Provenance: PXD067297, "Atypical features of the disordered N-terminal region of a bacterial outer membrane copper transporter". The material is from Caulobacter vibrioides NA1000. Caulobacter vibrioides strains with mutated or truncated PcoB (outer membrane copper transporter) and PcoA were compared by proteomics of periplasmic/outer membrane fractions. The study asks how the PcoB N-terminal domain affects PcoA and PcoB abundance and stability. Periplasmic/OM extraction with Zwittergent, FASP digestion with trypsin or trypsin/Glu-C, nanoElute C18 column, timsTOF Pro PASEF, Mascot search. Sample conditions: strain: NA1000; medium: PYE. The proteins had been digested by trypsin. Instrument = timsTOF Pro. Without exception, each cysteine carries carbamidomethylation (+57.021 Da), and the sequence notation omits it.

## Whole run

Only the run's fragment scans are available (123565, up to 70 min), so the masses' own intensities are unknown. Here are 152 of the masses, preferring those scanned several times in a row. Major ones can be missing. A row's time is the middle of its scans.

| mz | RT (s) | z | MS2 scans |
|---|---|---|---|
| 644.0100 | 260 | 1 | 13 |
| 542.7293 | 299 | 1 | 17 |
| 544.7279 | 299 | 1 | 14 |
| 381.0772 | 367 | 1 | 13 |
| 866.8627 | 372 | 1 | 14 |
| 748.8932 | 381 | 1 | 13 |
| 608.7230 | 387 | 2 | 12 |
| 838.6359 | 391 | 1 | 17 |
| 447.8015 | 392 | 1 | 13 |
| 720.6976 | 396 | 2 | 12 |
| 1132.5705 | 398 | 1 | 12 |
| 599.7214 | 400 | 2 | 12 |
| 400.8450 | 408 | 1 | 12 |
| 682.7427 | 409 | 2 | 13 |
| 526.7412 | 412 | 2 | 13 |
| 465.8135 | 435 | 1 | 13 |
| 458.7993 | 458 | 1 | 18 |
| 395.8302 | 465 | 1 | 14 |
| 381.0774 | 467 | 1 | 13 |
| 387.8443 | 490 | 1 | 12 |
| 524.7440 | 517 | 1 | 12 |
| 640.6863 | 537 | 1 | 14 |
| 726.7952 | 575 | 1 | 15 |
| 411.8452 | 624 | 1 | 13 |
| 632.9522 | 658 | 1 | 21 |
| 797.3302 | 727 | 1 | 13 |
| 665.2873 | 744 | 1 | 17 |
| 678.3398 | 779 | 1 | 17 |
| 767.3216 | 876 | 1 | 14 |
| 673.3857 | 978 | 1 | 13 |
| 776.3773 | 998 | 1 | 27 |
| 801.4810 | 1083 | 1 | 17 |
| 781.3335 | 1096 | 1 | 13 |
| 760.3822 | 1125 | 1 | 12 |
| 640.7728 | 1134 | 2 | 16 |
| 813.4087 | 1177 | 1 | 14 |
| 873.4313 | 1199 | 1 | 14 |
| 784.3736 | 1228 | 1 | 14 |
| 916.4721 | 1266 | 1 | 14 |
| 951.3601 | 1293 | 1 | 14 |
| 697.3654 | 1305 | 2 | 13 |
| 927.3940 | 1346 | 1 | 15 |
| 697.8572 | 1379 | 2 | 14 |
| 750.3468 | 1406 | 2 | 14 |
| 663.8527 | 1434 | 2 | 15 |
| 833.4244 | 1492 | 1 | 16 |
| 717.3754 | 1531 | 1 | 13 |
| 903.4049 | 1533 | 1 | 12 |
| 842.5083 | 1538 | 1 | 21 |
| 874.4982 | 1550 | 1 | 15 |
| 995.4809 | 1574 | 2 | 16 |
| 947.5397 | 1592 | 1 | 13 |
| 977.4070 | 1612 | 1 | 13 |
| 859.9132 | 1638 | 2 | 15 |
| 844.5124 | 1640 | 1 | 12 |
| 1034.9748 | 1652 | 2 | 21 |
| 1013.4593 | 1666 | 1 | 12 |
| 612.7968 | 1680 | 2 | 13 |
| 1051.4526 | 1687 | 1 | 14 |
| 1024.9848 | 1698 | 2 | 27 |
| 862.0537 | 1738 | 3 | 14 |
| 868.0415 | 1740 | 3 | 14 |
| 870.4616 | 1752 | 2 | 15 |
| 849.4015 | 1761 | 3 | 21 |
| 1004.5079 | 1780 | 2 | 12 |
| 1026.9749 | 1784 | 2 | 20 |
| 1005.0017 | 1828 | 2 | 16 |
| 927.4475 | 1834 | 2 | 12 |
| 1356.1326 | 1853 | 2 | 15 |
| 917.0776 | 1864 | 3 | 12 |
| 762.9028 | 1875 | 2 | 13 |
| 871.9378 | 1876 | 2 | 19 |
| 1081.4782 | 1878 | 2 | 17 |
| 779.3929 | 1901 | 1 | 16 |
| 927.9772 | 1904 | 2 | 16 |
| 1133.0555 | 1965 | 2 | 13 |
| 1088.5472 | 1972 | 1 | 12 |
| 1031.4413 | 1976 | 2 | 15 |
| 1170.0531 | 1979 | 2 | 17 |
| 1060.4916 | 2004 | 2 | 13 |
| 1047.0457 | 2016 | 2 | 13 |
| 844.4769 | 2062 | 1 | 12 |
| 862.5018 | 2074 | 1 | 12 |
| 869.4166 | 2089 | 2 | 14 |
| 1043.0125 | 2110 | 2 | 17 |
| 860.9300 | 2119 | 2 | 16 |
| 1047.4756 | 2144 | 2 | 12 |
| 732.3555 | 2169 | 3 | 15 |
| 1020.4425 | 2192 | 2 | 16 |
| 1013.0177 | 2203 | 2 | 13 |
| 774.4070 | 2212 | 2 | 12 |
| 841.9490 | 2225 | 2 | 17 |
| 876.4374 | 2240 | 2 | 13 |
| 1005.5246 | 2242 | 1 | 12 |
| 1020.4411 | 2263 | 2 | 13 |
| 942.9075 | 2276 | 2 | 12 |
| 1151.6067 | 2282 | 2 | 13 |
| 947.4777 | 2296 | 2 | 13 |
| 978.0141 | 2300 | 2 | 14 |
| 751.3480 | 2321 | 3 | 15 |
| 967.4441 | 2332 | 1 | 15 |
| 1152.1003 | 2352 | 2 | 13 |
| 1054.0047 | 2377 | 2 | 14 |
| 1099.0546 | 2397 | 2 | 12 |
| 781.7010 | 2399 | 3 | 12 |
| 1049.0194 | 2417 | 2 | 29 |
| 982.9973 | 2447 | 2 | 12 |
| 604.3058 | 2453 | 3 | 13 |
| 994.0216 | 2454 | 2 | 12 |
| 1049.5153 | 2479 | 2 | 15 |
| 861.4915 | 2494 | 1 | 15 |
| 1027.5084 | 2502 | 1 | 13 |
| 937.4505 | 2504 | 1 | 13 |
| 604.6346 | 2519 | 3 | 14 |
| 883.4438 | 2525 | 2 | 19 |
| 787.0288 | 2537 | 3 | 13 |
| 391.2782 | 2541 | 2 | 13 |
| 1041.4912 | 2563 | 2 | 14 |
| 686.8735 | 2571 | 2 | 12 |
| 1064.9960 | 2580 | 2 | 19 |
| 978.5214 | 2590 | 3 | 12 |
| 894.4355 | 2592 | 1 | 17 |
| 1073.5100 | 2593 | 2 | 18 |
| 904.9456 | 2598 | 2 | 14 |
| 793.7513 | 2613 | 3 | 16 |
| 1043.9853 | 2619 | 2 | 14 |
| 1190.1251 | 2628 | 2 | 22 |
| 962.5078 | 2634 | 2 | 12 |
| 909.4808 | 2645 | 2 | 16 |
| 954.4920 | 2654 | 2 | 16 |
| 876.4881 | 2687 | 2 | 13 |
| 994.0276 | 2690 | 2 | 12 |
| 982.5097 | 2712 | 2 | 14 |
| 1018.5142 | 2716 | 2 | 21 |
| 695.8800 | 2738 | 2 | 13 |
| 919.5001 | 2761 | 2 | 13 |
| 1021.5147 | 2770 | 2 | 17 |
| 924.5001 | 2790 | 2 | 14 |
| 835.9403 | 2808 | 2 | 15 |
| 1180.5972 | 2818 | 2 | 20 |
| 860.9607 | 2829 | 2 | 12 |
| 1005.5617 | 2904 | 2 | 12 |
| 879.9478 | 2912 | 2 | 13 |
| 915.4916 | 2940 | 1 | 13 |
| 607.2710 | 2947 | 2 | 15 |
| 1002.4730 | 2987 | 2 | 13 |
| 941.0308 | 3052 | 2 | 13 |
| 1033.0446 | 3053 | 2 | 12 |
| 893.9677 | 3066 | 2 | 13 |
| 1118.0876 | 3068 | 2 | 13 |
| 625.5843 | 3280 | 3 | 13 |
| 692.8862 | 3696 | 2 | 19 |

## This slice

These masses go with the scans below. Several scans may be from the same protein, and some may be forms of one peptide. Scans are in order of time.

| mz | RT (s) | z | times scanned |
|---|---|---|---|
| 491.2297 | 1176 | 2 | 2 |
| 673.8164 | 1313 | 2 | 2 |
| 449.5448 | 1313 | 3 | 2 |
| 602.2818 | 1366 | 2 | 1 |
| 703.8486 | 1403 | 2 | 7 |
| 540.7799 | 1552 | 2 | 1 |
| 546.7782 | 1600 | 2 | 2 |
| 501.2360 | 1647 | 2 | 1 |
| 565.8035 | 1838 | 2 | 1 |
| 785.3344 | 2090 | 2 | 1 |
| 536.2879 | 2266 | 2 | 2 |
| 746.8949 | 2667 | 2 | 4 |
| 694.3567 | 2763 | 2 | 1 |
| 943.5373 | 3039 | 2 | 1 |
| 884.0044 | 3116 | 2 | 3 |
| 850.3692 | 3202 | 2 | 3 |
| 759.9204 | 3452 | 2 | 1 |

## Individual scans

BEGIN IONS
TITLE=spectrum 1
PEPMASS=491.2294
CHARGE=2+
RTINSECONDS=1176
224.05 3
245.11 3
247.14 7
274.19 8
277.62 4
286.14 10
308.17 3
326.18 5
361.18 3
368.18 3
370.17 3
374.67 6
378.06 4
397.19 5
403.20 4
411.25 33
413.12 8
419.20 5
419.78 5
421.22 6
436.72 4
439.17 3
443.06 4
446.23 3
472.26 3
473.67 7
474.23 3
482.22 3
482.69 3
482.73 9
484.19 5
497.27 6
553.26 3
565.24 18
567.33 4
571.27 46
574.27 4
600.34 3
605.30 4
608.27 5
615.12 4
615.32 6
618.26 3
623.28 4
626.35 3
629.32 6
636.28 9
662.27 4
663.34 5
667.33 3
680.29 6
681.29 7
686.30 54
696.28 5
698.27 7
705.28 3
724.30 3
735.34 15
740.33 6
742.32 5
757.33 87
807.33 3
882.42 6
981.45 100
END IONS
Best match: (pyro)-QIADCHVR
Confidence: secure
Protein: Protein translocase subunit SecA (secA, B8H392)
Ion assignments:
- 274.19: y2
- 411.25: y3
- 571.27: y4
- 286.14: y4 2+
- 686.30: y5
- 757.33: y6
- 807.33: b7
- 553.26: y4-H2O
- 277.62: y4-NH3 2+
- 370.17: y6-H2O 2+
- 482.22: precursor-H2O 2+
- 482.73: precursor-NH3 2+
- 981.45: precursor
- 413.12: int. DCH

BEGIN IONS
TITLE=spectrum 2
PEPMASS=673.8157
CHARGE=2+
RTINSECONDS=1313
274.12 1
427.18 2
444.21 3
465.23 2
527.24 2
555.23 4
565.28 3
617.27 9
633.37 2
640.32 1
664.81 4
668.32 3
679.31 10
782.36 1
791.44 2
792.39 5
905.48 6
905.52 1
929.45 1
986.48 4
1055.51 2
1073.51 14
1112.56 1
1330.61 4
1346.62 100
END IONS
Best match: ICSGHLNFQDR
Confidence: secure
Protein: 3-oxoacyl-(Acyl-carrier-protein) synthase III (CCNA_01509, A0A0H3C9K7)
Ion assignments:
- 565.28: y4
- 679.31: y5
- 792.39: y6
- 929.45: y7
- 465.23: y7 2+
- 986.48: y8
- 1073.51: y9
- 617.27: y10 2+
- 274.12: b2
- 555.23: b5
- 668.32: b6
- 782.36: b7
- 1055.51: y9-H2O
- 527.24: a5
- 640.32: a6
- 664.81: precursor-H2O 2+
- 1346.62: precursor

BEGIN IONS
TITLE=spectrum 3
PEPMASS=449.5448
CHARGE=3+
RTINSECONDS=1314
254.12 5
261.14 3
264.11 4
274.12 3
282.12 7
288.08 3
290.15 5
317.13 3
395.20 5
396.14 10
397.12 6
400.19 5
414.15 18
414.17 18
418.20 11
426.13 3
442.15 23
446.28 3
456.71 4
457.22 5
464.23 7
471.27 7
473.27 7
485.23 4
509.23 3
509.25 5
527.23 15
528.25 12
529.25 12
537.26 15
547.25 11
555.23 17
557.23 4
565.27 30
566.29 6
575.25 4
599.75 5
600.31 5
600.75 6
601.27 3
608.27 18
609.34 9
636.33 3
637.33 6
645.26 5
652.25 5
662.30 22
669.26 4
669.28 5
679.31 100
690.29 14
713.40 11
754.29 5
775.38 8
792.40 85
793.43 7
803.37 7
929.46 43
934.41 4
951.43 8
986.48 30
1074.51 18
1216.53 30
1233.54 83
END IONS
The same neutral mass as scan 2, in a different charge state and at about the same time. Shared peaks include scan 2's b2, b5, y4, y5, y6, y7 and y8.
Best match: ICSGHLNFQDR
Confidence: secure
Protein: 3-oxoacyl-(Acyl-carrier-protein) synthase III (CCNA_01509, A0A0H3C9K7)
Ion assignments:
- 290.15: y2
- 418.20: y3
- 565.27: y4
- 679.31: y5
- 792.40: y6
- 929.46: y7
- 986.48: y8
- 537.26: y9 2+
- 1233.54: y10
- 274.12: b2
- 555.23: b5
- 529.25: b9 2+
- 400.19: y3-H2O
- 775.38: y6-NH3
- 485.23: y8-NH3 2+
- 528.25: y9-H2O 2+
- 608.27: y10-H2O 2+
- 527.23: a5
- 264.11: int. SGH-H2O
- 282.12: int. SGH
- 395.20: int. SGHL
- 442.15: int. CSGH

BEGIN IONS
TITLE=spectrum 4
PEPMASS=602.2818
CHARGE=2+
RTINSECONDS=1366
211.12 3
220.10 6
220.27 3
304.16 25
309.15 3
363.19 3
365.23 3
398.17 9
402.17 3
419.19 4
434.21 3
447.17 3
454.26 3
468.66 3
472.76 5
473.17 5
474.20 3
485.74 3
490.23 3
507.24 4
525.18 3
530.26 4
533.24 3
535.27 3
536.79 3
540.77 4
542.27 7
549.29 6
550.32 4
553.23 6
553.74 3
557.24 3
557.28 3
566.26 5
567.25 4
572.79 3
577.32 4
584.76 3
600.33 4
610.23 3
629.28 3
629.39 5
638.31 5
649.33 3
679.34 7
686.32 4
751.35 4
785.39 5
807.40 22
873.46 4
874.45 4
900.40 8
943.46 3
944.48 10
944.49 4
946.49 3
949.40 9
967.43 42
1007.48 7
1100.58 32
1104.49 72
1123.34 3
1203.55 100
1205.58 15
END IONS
Best match: VHCQLFDER
Confidence: secure
Protein: UPF0260 protein CCNA_03385 (CCNA_03385, B8H4M6)
Ion assignments:
- 304.16: y2
- 419.19: y3
- 566.26: y4
- 679.34: y5
- 807.40: y6
- 967.43: y7
- 1104.49: y8
- 638.31: b5
- 900.40: b7
- 402.17: y3-NH3
- 1203.55: precursor

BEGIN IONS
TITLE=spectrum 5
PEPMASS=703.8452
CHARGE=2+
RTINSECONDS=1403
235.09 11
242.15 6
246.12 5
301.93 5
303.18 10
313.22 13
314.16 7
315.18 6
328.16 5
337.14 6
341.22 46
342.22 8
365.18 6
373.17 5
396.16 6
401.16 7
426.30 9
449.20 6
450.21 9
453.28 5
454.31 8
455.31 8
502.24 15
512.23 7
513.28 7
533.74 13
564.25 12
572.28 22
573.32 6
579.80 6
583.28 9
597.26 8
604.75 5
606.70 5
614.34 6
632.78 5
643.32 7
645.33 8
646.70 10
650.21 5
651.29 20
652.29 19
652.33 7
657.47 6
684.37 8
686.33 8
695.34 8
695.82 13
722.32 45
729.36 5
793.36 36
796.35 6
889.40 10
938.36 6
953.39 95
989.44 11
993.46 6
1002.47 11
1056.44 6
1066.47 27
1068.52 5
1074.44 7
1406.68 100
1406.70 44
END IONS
Best match: IGAVICAASNM(ox)QR
Confidence: secure
Protein: 3-oxoacyl-(Acyl-carrier-protein) synthase III (CCNA_01509, A0A0H3C9K7)
Ion assignments:
- 303.18: y2
- 450.21: y3
- 564.25: y4
- 651.29: y5
- 722.32: y6
- 793.36: y7
- 953.39: y8
- 1066.47: y9
- 533.74: y9 2+
- 583.28: y10 2+
- 242.15: b3
- 341.22: b4
- 614.34: b6
- 729.36: y7-CH4SO
- 1002.47: y9-CH4SO
- 313.22: a4
- 695.34: precursor-NH3 2+
- 1406.68: precursor

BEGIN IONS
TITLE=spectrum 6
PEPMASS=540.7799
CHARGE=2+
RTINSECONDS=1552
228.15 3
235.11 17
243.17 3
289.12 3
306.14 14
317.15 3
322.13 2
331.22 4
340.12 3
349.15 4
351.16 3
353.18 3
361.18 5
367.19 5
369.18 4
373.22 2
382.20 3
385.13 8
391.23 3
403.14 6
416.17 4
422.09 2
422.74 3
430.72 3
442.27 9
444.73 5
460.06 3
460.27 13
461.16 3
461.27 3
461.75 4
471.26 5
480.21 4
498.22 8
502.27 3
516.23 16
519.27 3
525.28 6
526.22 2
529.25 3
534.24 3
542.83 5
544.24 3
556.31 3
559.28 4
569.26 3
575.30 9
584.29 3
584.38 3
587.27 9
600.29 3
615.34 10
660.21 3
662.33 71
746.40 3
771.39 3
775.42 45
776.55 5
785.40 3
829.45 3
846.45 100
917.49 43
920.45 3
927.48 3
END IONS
Best match: YAALSDEALK
Confidence: secure
Protein: Protein translocase subunit SecA (secA, B8H392)
Ion assignments:
- 460.27: y4
- 575.30: y5
- 662.33: y6
- 775.42: y7
- 846.45: y8
- 917.49: y9
- 235.11: b2
- 306.14: b3
- 243.17: y2-NH3
- 442.27: y4-H2O

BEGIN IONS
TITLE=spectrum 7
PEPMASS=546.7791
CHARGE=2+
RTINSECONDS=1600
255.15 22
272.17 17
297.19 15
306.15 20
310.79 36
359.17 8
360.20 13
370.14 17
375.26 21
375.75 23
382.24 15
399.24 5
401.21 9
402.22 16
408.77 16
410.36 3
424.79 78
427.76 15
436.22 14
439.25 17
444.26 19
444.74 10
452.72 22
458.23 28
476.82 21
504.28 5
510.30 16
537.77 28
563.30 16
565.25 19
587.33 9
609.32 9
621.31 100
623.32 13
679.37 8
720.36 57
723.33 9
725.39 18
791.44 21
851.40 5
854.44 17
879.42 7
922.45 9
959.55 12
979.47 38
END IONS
Best match: LGAMVYDAPR
Confidence: secure
Protein: Uncharacterized protein (CCNA_00728, A0A0H3C6F9)
Ion assignments:
- 272.17: y2
- 458.23: y4
- 621.31: y5
- 720.36: y6
- 851.40: y7
- 922.45: y8
- 979.47: y9
- 452.72: y8-H2O 2+
- 537.77: precursor-H2O 2+

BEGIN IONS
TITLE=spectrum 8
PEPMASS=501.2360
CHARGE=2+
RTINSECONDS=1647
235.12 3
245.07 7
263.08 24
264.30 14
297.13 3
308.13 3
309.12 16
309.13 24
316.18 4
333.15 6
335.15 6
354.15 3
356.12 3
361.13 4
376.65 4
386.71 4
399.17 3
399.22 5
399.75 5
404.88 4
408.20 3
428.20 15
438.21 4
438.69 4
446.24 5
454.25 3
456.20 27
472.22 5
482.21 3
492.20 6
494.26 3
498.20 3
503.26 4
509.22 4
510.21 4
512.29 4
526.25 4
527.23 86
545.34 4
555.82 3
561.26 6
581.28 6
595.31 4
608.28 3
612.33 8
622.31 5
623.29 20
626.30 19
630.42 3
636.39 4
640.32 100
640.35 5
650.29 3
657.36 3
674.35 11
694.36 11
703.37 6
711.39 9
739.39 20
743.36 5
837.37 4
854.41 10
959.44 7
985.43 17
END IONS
Best match: GHNFAIVDE
Confidence: secure
Protein: Protein translocase subunit SecA (secA, B8H392)
Ion assignments:
- 263.08: y2
- 309.13: b3
- 456.20: b4
- 527.23: b5
- 640.32: b6
- 739.39: b7
- 854.41: b8
- 245.07: y2-H2O
- 509.22: b5-H2O
- 510.21: b5-NH3
- 622.31: b6-H2O
- 623.29: b6-NH3
- 837.37: b8-NH3
- 428.20: a4
- 612.33: a6
- 711.39: a7
- 399.17: int. HNF
- 399.22: int. AIVD
- 446.24: int. NFAI

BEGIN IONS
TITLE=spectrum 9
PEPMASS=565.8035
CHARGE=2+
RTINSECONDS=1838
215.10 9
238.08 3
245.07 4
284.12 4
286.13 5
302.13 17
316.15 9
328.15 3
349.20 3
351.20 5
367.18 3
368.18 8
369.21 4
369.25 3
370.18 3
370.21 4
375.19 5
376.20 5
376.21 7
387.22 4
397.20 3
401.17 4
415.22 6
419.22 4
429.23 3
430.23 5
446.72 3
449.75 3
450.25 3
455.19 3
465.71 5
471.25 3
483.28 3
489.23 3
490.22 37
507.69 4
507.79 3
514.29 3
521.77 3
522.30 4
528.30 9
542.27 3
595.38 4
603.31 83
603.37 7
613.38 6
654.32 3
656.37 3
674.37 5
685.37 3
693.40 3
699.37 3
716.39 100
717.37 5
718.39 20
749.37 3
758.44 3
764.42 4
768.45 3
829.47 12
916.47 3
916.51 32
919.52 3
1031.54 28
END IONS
Best match: VDSILIDEAR
Confidence: secure
Protein: Protein translocase subunit SecA (secA, B8H392)
Ion assignments:
- 375.19: y3
- 490.22: y4
- 603.31: y5
- 716.39: y6
- 829.47: y7
- 916.51: y8
- 1031.54: y9
- 215.10: b2
- 302.13: b3
- 415.22: b4
- 528.30: b5
- 699.37: y6-NH3
- 449.75: y8-H2O 2+
- 284.12: b3-H2O
- 397.20: b4-H2O
- 387.22: a4
- 245.07: int. DE
- 316.15: int. DSI
- 429.23: int. DSIL

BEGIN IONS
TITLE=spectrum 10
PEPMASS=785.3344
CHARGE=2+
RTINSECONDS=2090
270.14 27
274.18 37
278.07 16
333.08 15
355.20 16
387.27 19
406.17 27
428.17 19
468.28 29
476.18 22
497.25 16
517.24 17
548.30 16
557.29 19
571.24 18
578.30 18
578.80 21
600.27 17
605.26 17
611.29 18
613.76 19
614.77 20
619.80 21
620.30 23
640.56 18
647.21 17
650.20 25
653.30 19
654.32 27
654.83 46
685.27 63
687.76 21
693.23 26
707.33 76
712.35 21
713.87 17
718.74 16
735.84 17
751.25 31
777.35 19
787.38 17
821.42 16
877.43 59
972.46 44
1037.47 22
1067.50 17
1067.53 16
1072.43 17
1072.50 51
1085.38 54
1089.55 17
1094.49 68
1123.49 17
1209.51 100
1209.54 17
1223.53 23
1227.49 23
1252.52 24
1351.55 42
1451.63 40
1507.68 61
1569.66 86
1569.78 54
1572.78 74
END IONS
Best match: SLCDGCGLCCLVR
Confidence: secure
Protein: UPF0260 protein CCNA_03385 (CCNA_03385, B8H4M6)
Ion assignments:
- 274.18: y2
- 387.27: y3
- 707.33: y5
- 877.43: y7
- 1037.47: y8
- 1094.49: y9
- 1209.51: y10
- 605.26: y10 2+
- 685.27: y11 2+
- 476.18: b4
- 693.23: b6
- 1351.55: y11-H2O
- 1569.66: precursor

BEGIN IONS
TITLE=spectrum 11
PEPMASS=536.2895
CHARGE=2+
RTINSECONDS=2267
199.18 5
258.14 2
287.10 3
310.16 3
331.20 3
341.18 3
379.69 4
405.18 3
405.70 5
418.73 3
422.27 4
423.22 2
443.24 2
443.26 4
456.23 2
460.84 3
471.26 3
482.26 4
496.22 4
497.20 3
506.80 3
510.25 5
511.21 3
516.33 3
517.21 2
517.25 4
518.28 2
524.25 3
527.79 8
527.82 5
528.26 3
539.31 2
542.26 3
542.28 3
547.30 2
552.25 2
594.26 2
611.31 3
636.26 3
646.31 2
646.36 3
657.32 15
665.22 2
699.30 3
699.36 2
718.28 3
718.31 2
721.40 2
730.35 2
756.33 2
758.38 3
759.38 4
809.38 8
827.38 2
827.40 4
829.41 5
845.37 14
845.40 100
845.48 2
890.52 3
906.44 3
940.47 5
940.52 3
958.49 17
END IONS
Best match: LLSTFSFEK
Confidence: secure
Protein: Protein translocase subunit SecA (secA, B8H392)
Ion assignments:
- 423.22: y3
- 510.25: y4
- 657.32: y5
- 758.38: y6
- 379.69: y6 2+
- 845.40: y7
- 958.49: y8
- 827.40: y7-H2O
- 940.47: y8-H2O
- 199.18: a2

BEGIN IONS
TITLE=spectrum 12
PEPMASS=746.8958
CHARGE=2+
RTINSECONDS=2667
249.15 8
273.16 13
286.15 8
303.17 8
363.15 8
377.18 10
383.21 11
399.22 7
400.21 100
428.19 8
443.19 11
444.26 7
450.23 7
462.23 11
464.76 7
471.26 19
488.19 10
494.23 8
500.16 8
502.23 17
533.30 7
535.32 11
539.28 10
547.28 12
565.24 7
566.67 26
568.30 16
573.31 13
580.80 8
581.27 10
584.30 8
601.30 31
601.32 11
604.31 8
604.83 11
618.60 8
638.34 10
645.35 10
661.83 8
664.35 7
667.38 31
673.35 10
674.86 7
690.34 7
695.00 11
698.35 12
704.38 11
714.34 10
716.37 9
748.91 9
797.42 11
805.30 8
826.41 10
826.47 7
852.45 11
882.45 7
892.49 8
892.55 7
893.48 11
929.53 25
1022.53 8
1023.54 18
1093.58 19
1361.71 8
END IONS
Best match: AMGVELPQPVAPVAN
Confidence: probable
Protein: Endoribonuclease L-PSP (CCNA_02241, A0A0H3CA66)
Ion assignments:
- 303.17: y3
- 400.21: y4
- 471.26: y5
- 667.38: y7
- 892.49: y9
- 601.30: b6
- 698.35: b7
- 826.41: b8
- 1022.53: b10
- 1093.58: b11
- 573.31: a6
- 399.22: int. GVEL
- 535.32: int. PVAPVA

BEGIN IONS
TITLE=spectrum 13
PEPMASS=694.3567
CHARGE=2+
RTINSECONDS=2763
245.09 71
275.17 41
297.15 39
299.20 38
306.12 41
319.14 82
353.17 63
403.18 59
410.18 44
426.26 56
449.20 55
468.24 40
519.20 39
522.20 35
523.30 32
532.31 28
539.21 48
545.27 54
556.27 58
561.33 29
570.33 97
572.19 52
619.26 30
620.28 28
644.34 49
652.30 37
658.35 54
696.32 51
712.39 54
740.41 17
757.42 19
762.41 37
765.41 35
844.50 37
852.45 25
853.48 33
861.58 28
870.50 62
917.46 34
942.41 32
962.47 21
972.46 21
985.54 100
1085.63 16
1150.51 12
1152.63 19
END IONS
Best match: VGPGAYVLIDPSAE
Confidence: probable
Protein: Uncharacterized protein (CCNA_00728, A0A0H3C6F9)
Ion assignments:
- 306.12: y3
- 403.18: y4
- 545.27: b6
- 644.34: b7
- 757.42: b8
- 870.50: b9
- 985.54: b10

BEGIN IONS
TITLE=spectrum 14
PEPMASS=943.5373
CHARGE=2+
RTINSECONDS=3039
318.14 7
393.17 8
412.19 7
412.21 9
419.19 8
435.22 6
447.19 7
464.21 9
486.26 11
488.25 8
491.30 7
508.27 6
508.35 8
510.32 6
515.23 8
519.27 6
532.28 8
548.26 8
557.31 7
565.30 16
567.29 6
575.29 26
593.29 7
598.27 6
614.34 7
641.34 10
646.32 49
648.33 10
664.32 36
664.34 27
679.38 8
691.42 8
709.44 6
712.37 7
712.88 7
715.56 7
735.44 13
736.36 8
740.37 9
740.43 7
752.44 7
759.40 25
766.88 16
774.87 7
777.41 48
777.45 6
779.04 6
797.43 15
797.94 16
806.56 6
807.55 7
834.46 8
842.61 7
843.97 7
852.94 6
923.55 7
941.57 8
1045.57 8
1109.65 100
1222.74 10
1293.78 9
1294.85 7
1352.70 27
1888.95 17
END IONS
Best match: SLQTYAIPAPISGVIVEK
Confidence: uncertain
Protein: Cobalt-zinc-cadmium resistance protein czcB (CCNA_02472, A0A0H3CAR0), if the peptide is right
Ion assignments:
- 941.57: y9
- 1109.65: y11
- 1222.74: y12
- 1293.78: y13
- 593.29: b5
- 664.32: b6
- 777.41: b7
- 923.55: y9-H2O
- 834.46: y16-H2O 2+
- 412.21: b4-H2O
- 575.29: b5-H2O
- 646.32: b6-H2O
- 759.40: b7-H2O
- 565.30: a5
- 464.21: int. QTYA

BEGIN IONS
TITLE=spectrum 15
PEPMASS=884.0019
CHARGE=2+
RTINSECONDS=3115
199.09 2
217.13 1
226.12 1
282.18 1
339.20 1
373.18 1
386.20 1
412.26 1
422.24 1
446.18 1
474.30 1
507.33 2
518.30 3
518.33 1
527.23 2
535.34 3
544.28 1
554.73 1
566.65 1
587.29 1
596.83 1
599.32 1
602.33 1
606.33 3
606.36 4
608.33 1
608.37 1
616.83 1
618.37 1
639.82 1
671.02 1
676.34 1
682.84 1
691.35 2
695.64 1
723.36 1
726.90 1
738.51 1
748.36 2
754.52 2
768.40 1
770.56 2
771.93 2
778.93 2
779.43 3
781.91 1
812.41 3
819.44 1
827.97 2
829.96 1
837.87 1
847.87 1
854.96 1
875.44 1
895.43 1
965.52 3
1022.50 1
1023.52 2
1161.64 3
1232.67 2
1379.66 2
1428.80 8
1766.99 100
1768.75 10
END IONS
Best match: LPQPVAPVANYVPFVR
Confidence: favoured
Protein: Endoribonuclease L-PSP (CCNA_02241, A0A0H3CA66), if the peptide is right
Ion assignments:
- 518.30: y4
- 965.52: y8
- 1161.64: y10
- 1232.67: y11
- 1428.80: y13
- 778.93: y14 2+
- 339.20: b3
- 606.36: b6
- 608.33: y11-NH3 2+
- 1766.99: precursor
- 779.43: y14 2+ 13C

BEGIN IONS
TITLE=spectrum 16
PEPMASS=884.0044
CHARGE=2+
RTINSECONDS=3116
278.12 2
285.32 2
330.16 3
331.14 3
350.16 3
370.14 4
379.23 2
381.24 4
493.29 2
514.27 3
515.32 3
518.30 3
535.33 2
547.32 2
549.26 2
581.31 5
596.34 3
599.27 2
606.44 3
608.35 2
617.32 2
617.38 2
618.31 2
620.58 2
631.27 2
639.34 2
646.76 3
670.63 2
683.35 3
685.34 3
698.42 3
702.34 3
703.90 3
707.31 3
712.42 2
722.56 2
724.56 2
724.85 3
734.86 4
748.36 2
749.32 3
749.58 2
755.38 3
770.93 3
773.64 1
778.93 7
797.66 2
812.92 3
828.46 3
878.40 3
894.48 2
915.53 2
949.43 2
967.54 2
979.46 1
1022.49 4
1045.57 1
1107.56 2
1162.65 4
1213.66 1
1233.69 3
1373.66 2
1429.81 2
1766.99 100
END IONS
Best match: LPQPVAPVANYVPFVR
Confidence: uncertain
Protein: Endoribonuclease L-PSP (CCNA_02241, A0A0H3CA66), if the peptide is right
Ion assignments:
- 518.30: y4
- 617.38: y5
- 894.48: y7
- 778.93: y14 2+
- 535.33: b5
- 1766.99: precursor

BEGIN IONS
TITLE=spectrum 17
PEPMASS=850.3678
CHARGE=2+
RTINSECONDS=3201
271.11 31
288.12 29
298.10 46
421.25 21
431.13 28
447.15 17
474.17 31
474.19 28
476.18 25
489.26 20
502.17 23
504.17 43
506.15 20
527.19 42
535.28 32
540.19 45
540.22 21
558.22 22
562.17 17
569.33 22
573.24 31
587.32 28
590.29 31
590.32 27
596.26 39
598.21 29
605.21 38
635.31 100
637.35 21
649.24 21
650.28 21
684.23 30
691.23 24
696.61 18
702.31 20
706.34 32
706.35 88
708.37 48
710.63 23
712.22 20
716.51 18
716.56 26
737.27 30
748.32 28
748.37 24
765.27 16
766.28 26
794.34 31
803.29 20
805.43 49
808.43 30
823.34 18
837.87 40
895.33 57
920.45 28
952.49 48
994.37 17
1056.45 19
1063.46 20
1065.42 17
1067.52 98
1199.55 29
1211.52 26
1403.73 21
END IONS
Best match: DAEDAMDFVATDLMR
Confidence: secure
Protein: UPF0260 protein CCNA_03385 (CCNA_03385, B8H4M6)
Ion assignments:
- 635.31: y5
- 706.35: y6
- 805.43: y7
- 952.49: y8
- 1067.52: y9
- 431.13: b4
- 502.17: b5
- 895.33: b8
- 994.37: b9
- 1065.42: b10
- 748.32: y13-H2O 2+
- 298.10: b3-H2O
- 288.12: a3
- 447.15: int. EDAM

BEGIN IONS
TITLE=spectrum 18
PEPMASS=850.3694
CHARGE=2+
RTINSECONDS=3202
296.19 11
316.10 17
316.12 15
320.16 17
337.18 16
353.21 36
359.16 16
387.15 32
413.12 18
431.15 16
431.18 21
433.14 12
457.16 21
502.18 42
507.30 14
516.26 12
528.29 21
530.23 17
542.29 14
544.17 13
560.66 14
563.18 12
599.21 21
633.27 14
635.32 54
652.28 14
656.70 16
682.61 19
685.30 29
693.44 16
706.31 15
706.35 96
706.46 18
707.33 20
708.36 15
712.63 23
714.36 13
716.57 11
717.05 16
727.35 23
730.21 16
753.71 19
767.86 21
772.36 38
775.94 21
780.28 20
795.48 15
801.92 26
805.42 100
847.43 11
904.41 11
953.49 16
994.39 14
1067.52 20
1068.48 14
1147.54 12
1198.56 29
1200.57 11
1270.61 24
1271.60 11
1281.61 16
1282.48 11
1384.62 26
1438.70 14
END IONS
Same precursor as scan 17 and at about the same time. Shared peaks include scan 17's b5, y5, y6, y7 and y9.
Best match: DAEDAMDFVATDLMR
Confidence: secure
Protein: UPF0260 protein CCNA_03385 (CCNA_03385, B8H4M6)
Ion assignments:
- 635.32: y5
- 706.35: y6
- 805.42: y7
- 1067.52: y9
- 1198.56: y10
- 1384.62: y12
- 431.15: b4
- 502.18: b5
- 994.39: b9
- 516.26: y4-H2O
- 413.12: b4-H2O
- 433.14: int. DAMD

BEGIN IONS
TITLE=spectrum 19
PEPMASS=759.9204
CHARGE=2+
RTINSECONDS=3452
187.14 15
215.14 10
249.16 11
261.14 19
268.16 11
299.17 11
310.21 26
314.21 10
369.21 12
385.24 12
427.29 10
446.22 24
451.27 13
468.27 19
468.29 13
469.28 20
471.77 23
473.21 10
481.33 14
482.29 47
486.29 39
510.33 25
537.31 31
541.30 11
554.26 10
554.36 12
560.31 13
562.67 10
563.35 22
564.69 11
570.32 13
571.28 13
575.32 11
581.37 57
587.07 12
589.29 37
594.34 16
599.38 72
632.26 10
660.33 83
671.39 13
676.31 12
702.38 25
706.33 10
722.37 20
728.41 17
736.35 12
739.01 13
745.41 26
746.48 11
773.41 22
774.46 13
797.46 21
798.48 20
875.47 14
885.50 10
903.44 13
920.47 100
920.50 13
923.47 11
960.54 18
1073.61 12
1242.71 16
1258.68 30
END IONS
Best match: TLVATLPTYLNALE
Confidence: secure
Protein: Protein translocase subunit SecA (secA, B8H392)
Ion assignments:
- 261.14: y2
- 446.22: y4
- 722.37: y6
- 920.47: y8
- 215.14: b2
- 314.21: b3
- 385.24: b4
- 486.29: b5
- 599.38: b6
- 797.46: b8
- 960.54: b9
- 1073.61: b10
- 1258.68: b12
- 541.30: y5-H2O
- 903.44: y8-NH3
- 468.27: b5-H2O
- 581.37: b6-H2O
- 187.14: a2
- 299.17: int. LNA
- 589.29: int. PTYLN
- 660.33: int. PTYLNA

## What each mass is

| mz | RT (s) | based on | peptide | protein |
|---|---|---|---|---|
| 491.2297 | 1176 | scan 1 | (pyro)-QIADCHVR | secA |
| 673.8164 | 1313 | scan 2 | ICSGHLNFQDR | 3-oxoacyl-(Acyl-carrier-protein) synthase III (A0A0H3C9K7) |
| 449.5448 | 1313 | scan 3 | ICSGHLNFQDR | 3-oxoacyl-(Acyl-carrier-protein) synthase III (A0A0H3C9K7) |
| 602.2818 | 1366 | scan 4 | VHCQLFDER | CCNA_03385 |
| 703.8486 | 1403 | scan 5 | IGAVICAASNM(ox)QR | 3-oxoacyl-(Acyl-carrier-protein) synthase III (A0A0H3C9K7) |
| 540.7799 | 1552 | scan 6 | YAALSDEALK | secA |
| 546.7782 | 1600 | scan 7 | LGAMVYDAPR | Uncharacterized protein (A0A0H3C6F9) |
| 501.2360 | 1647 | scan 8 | GHNFAIVDE | secA |
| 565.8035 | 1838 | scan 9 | VDSILIDEAR | secA |
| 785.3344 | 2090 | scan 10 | SLCDGCGLCCLVR | CCNA_03385 |
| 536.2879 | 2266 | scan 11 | LLSTFSFEK | secA |
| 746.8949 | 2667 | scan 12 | AMGVELPQPVAPVAN | Endoribonuclease L-PSP (A0A0H3CA66) |
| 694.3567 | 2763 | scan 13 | VGPGAYVLIDPSAE | Uncharacterized protein (A0A0H3C6F9) |
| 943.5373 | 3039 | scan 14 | SLQTYAIPAPISGVIVEK (uncertain) | Cobalt-zinc-cadmium resistance protein czcB (A0A0H3CAR0), if the peptide is right |
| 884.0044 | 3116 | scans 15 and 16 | LPQPVAPVANYVPFVR (uncertain) | Endoribonuclease L-PSP (A0A0H3CA66), if the peptide is right |
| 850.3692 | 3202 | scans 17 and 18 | DAEDAMDFVATDLMR | CCNA_03385 |
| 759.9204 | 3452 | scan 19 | TLVATLPTYLNALE | secA |

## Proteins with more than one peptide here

- Scans 1, 6, 8, 9, 11 and 19: 6 peptides of Protein translocase subunit SecA (secA, B8H392). These scans cover residues 34-43, 108-121, 201-219, 431-438 and 458-466 of its 923 residues.
- Scans 2, 3 and 5: 2 peptides of 3-oxoacyl-(Acyl-carrier-protein) synthase III (CCNA_01509, A0A0H3C9K7). These scans cover residues 118-130 and 185-195 of its 371 residues.
- Scans 4, 10, 17 and 18: 3 peptides of UPF0260 protein CCNA_03385 (CCNA_03385, B8H4M6). These scans cover residues 23-35, 49-57 and 136-150 of its 162 residues.
- Scans 7 and 13: 2 peptides of Uncharacterized protein (CCNA_00728, A0A0H3C6F9). These scans cover residues 49-62 and 253-262 of its 387 residues.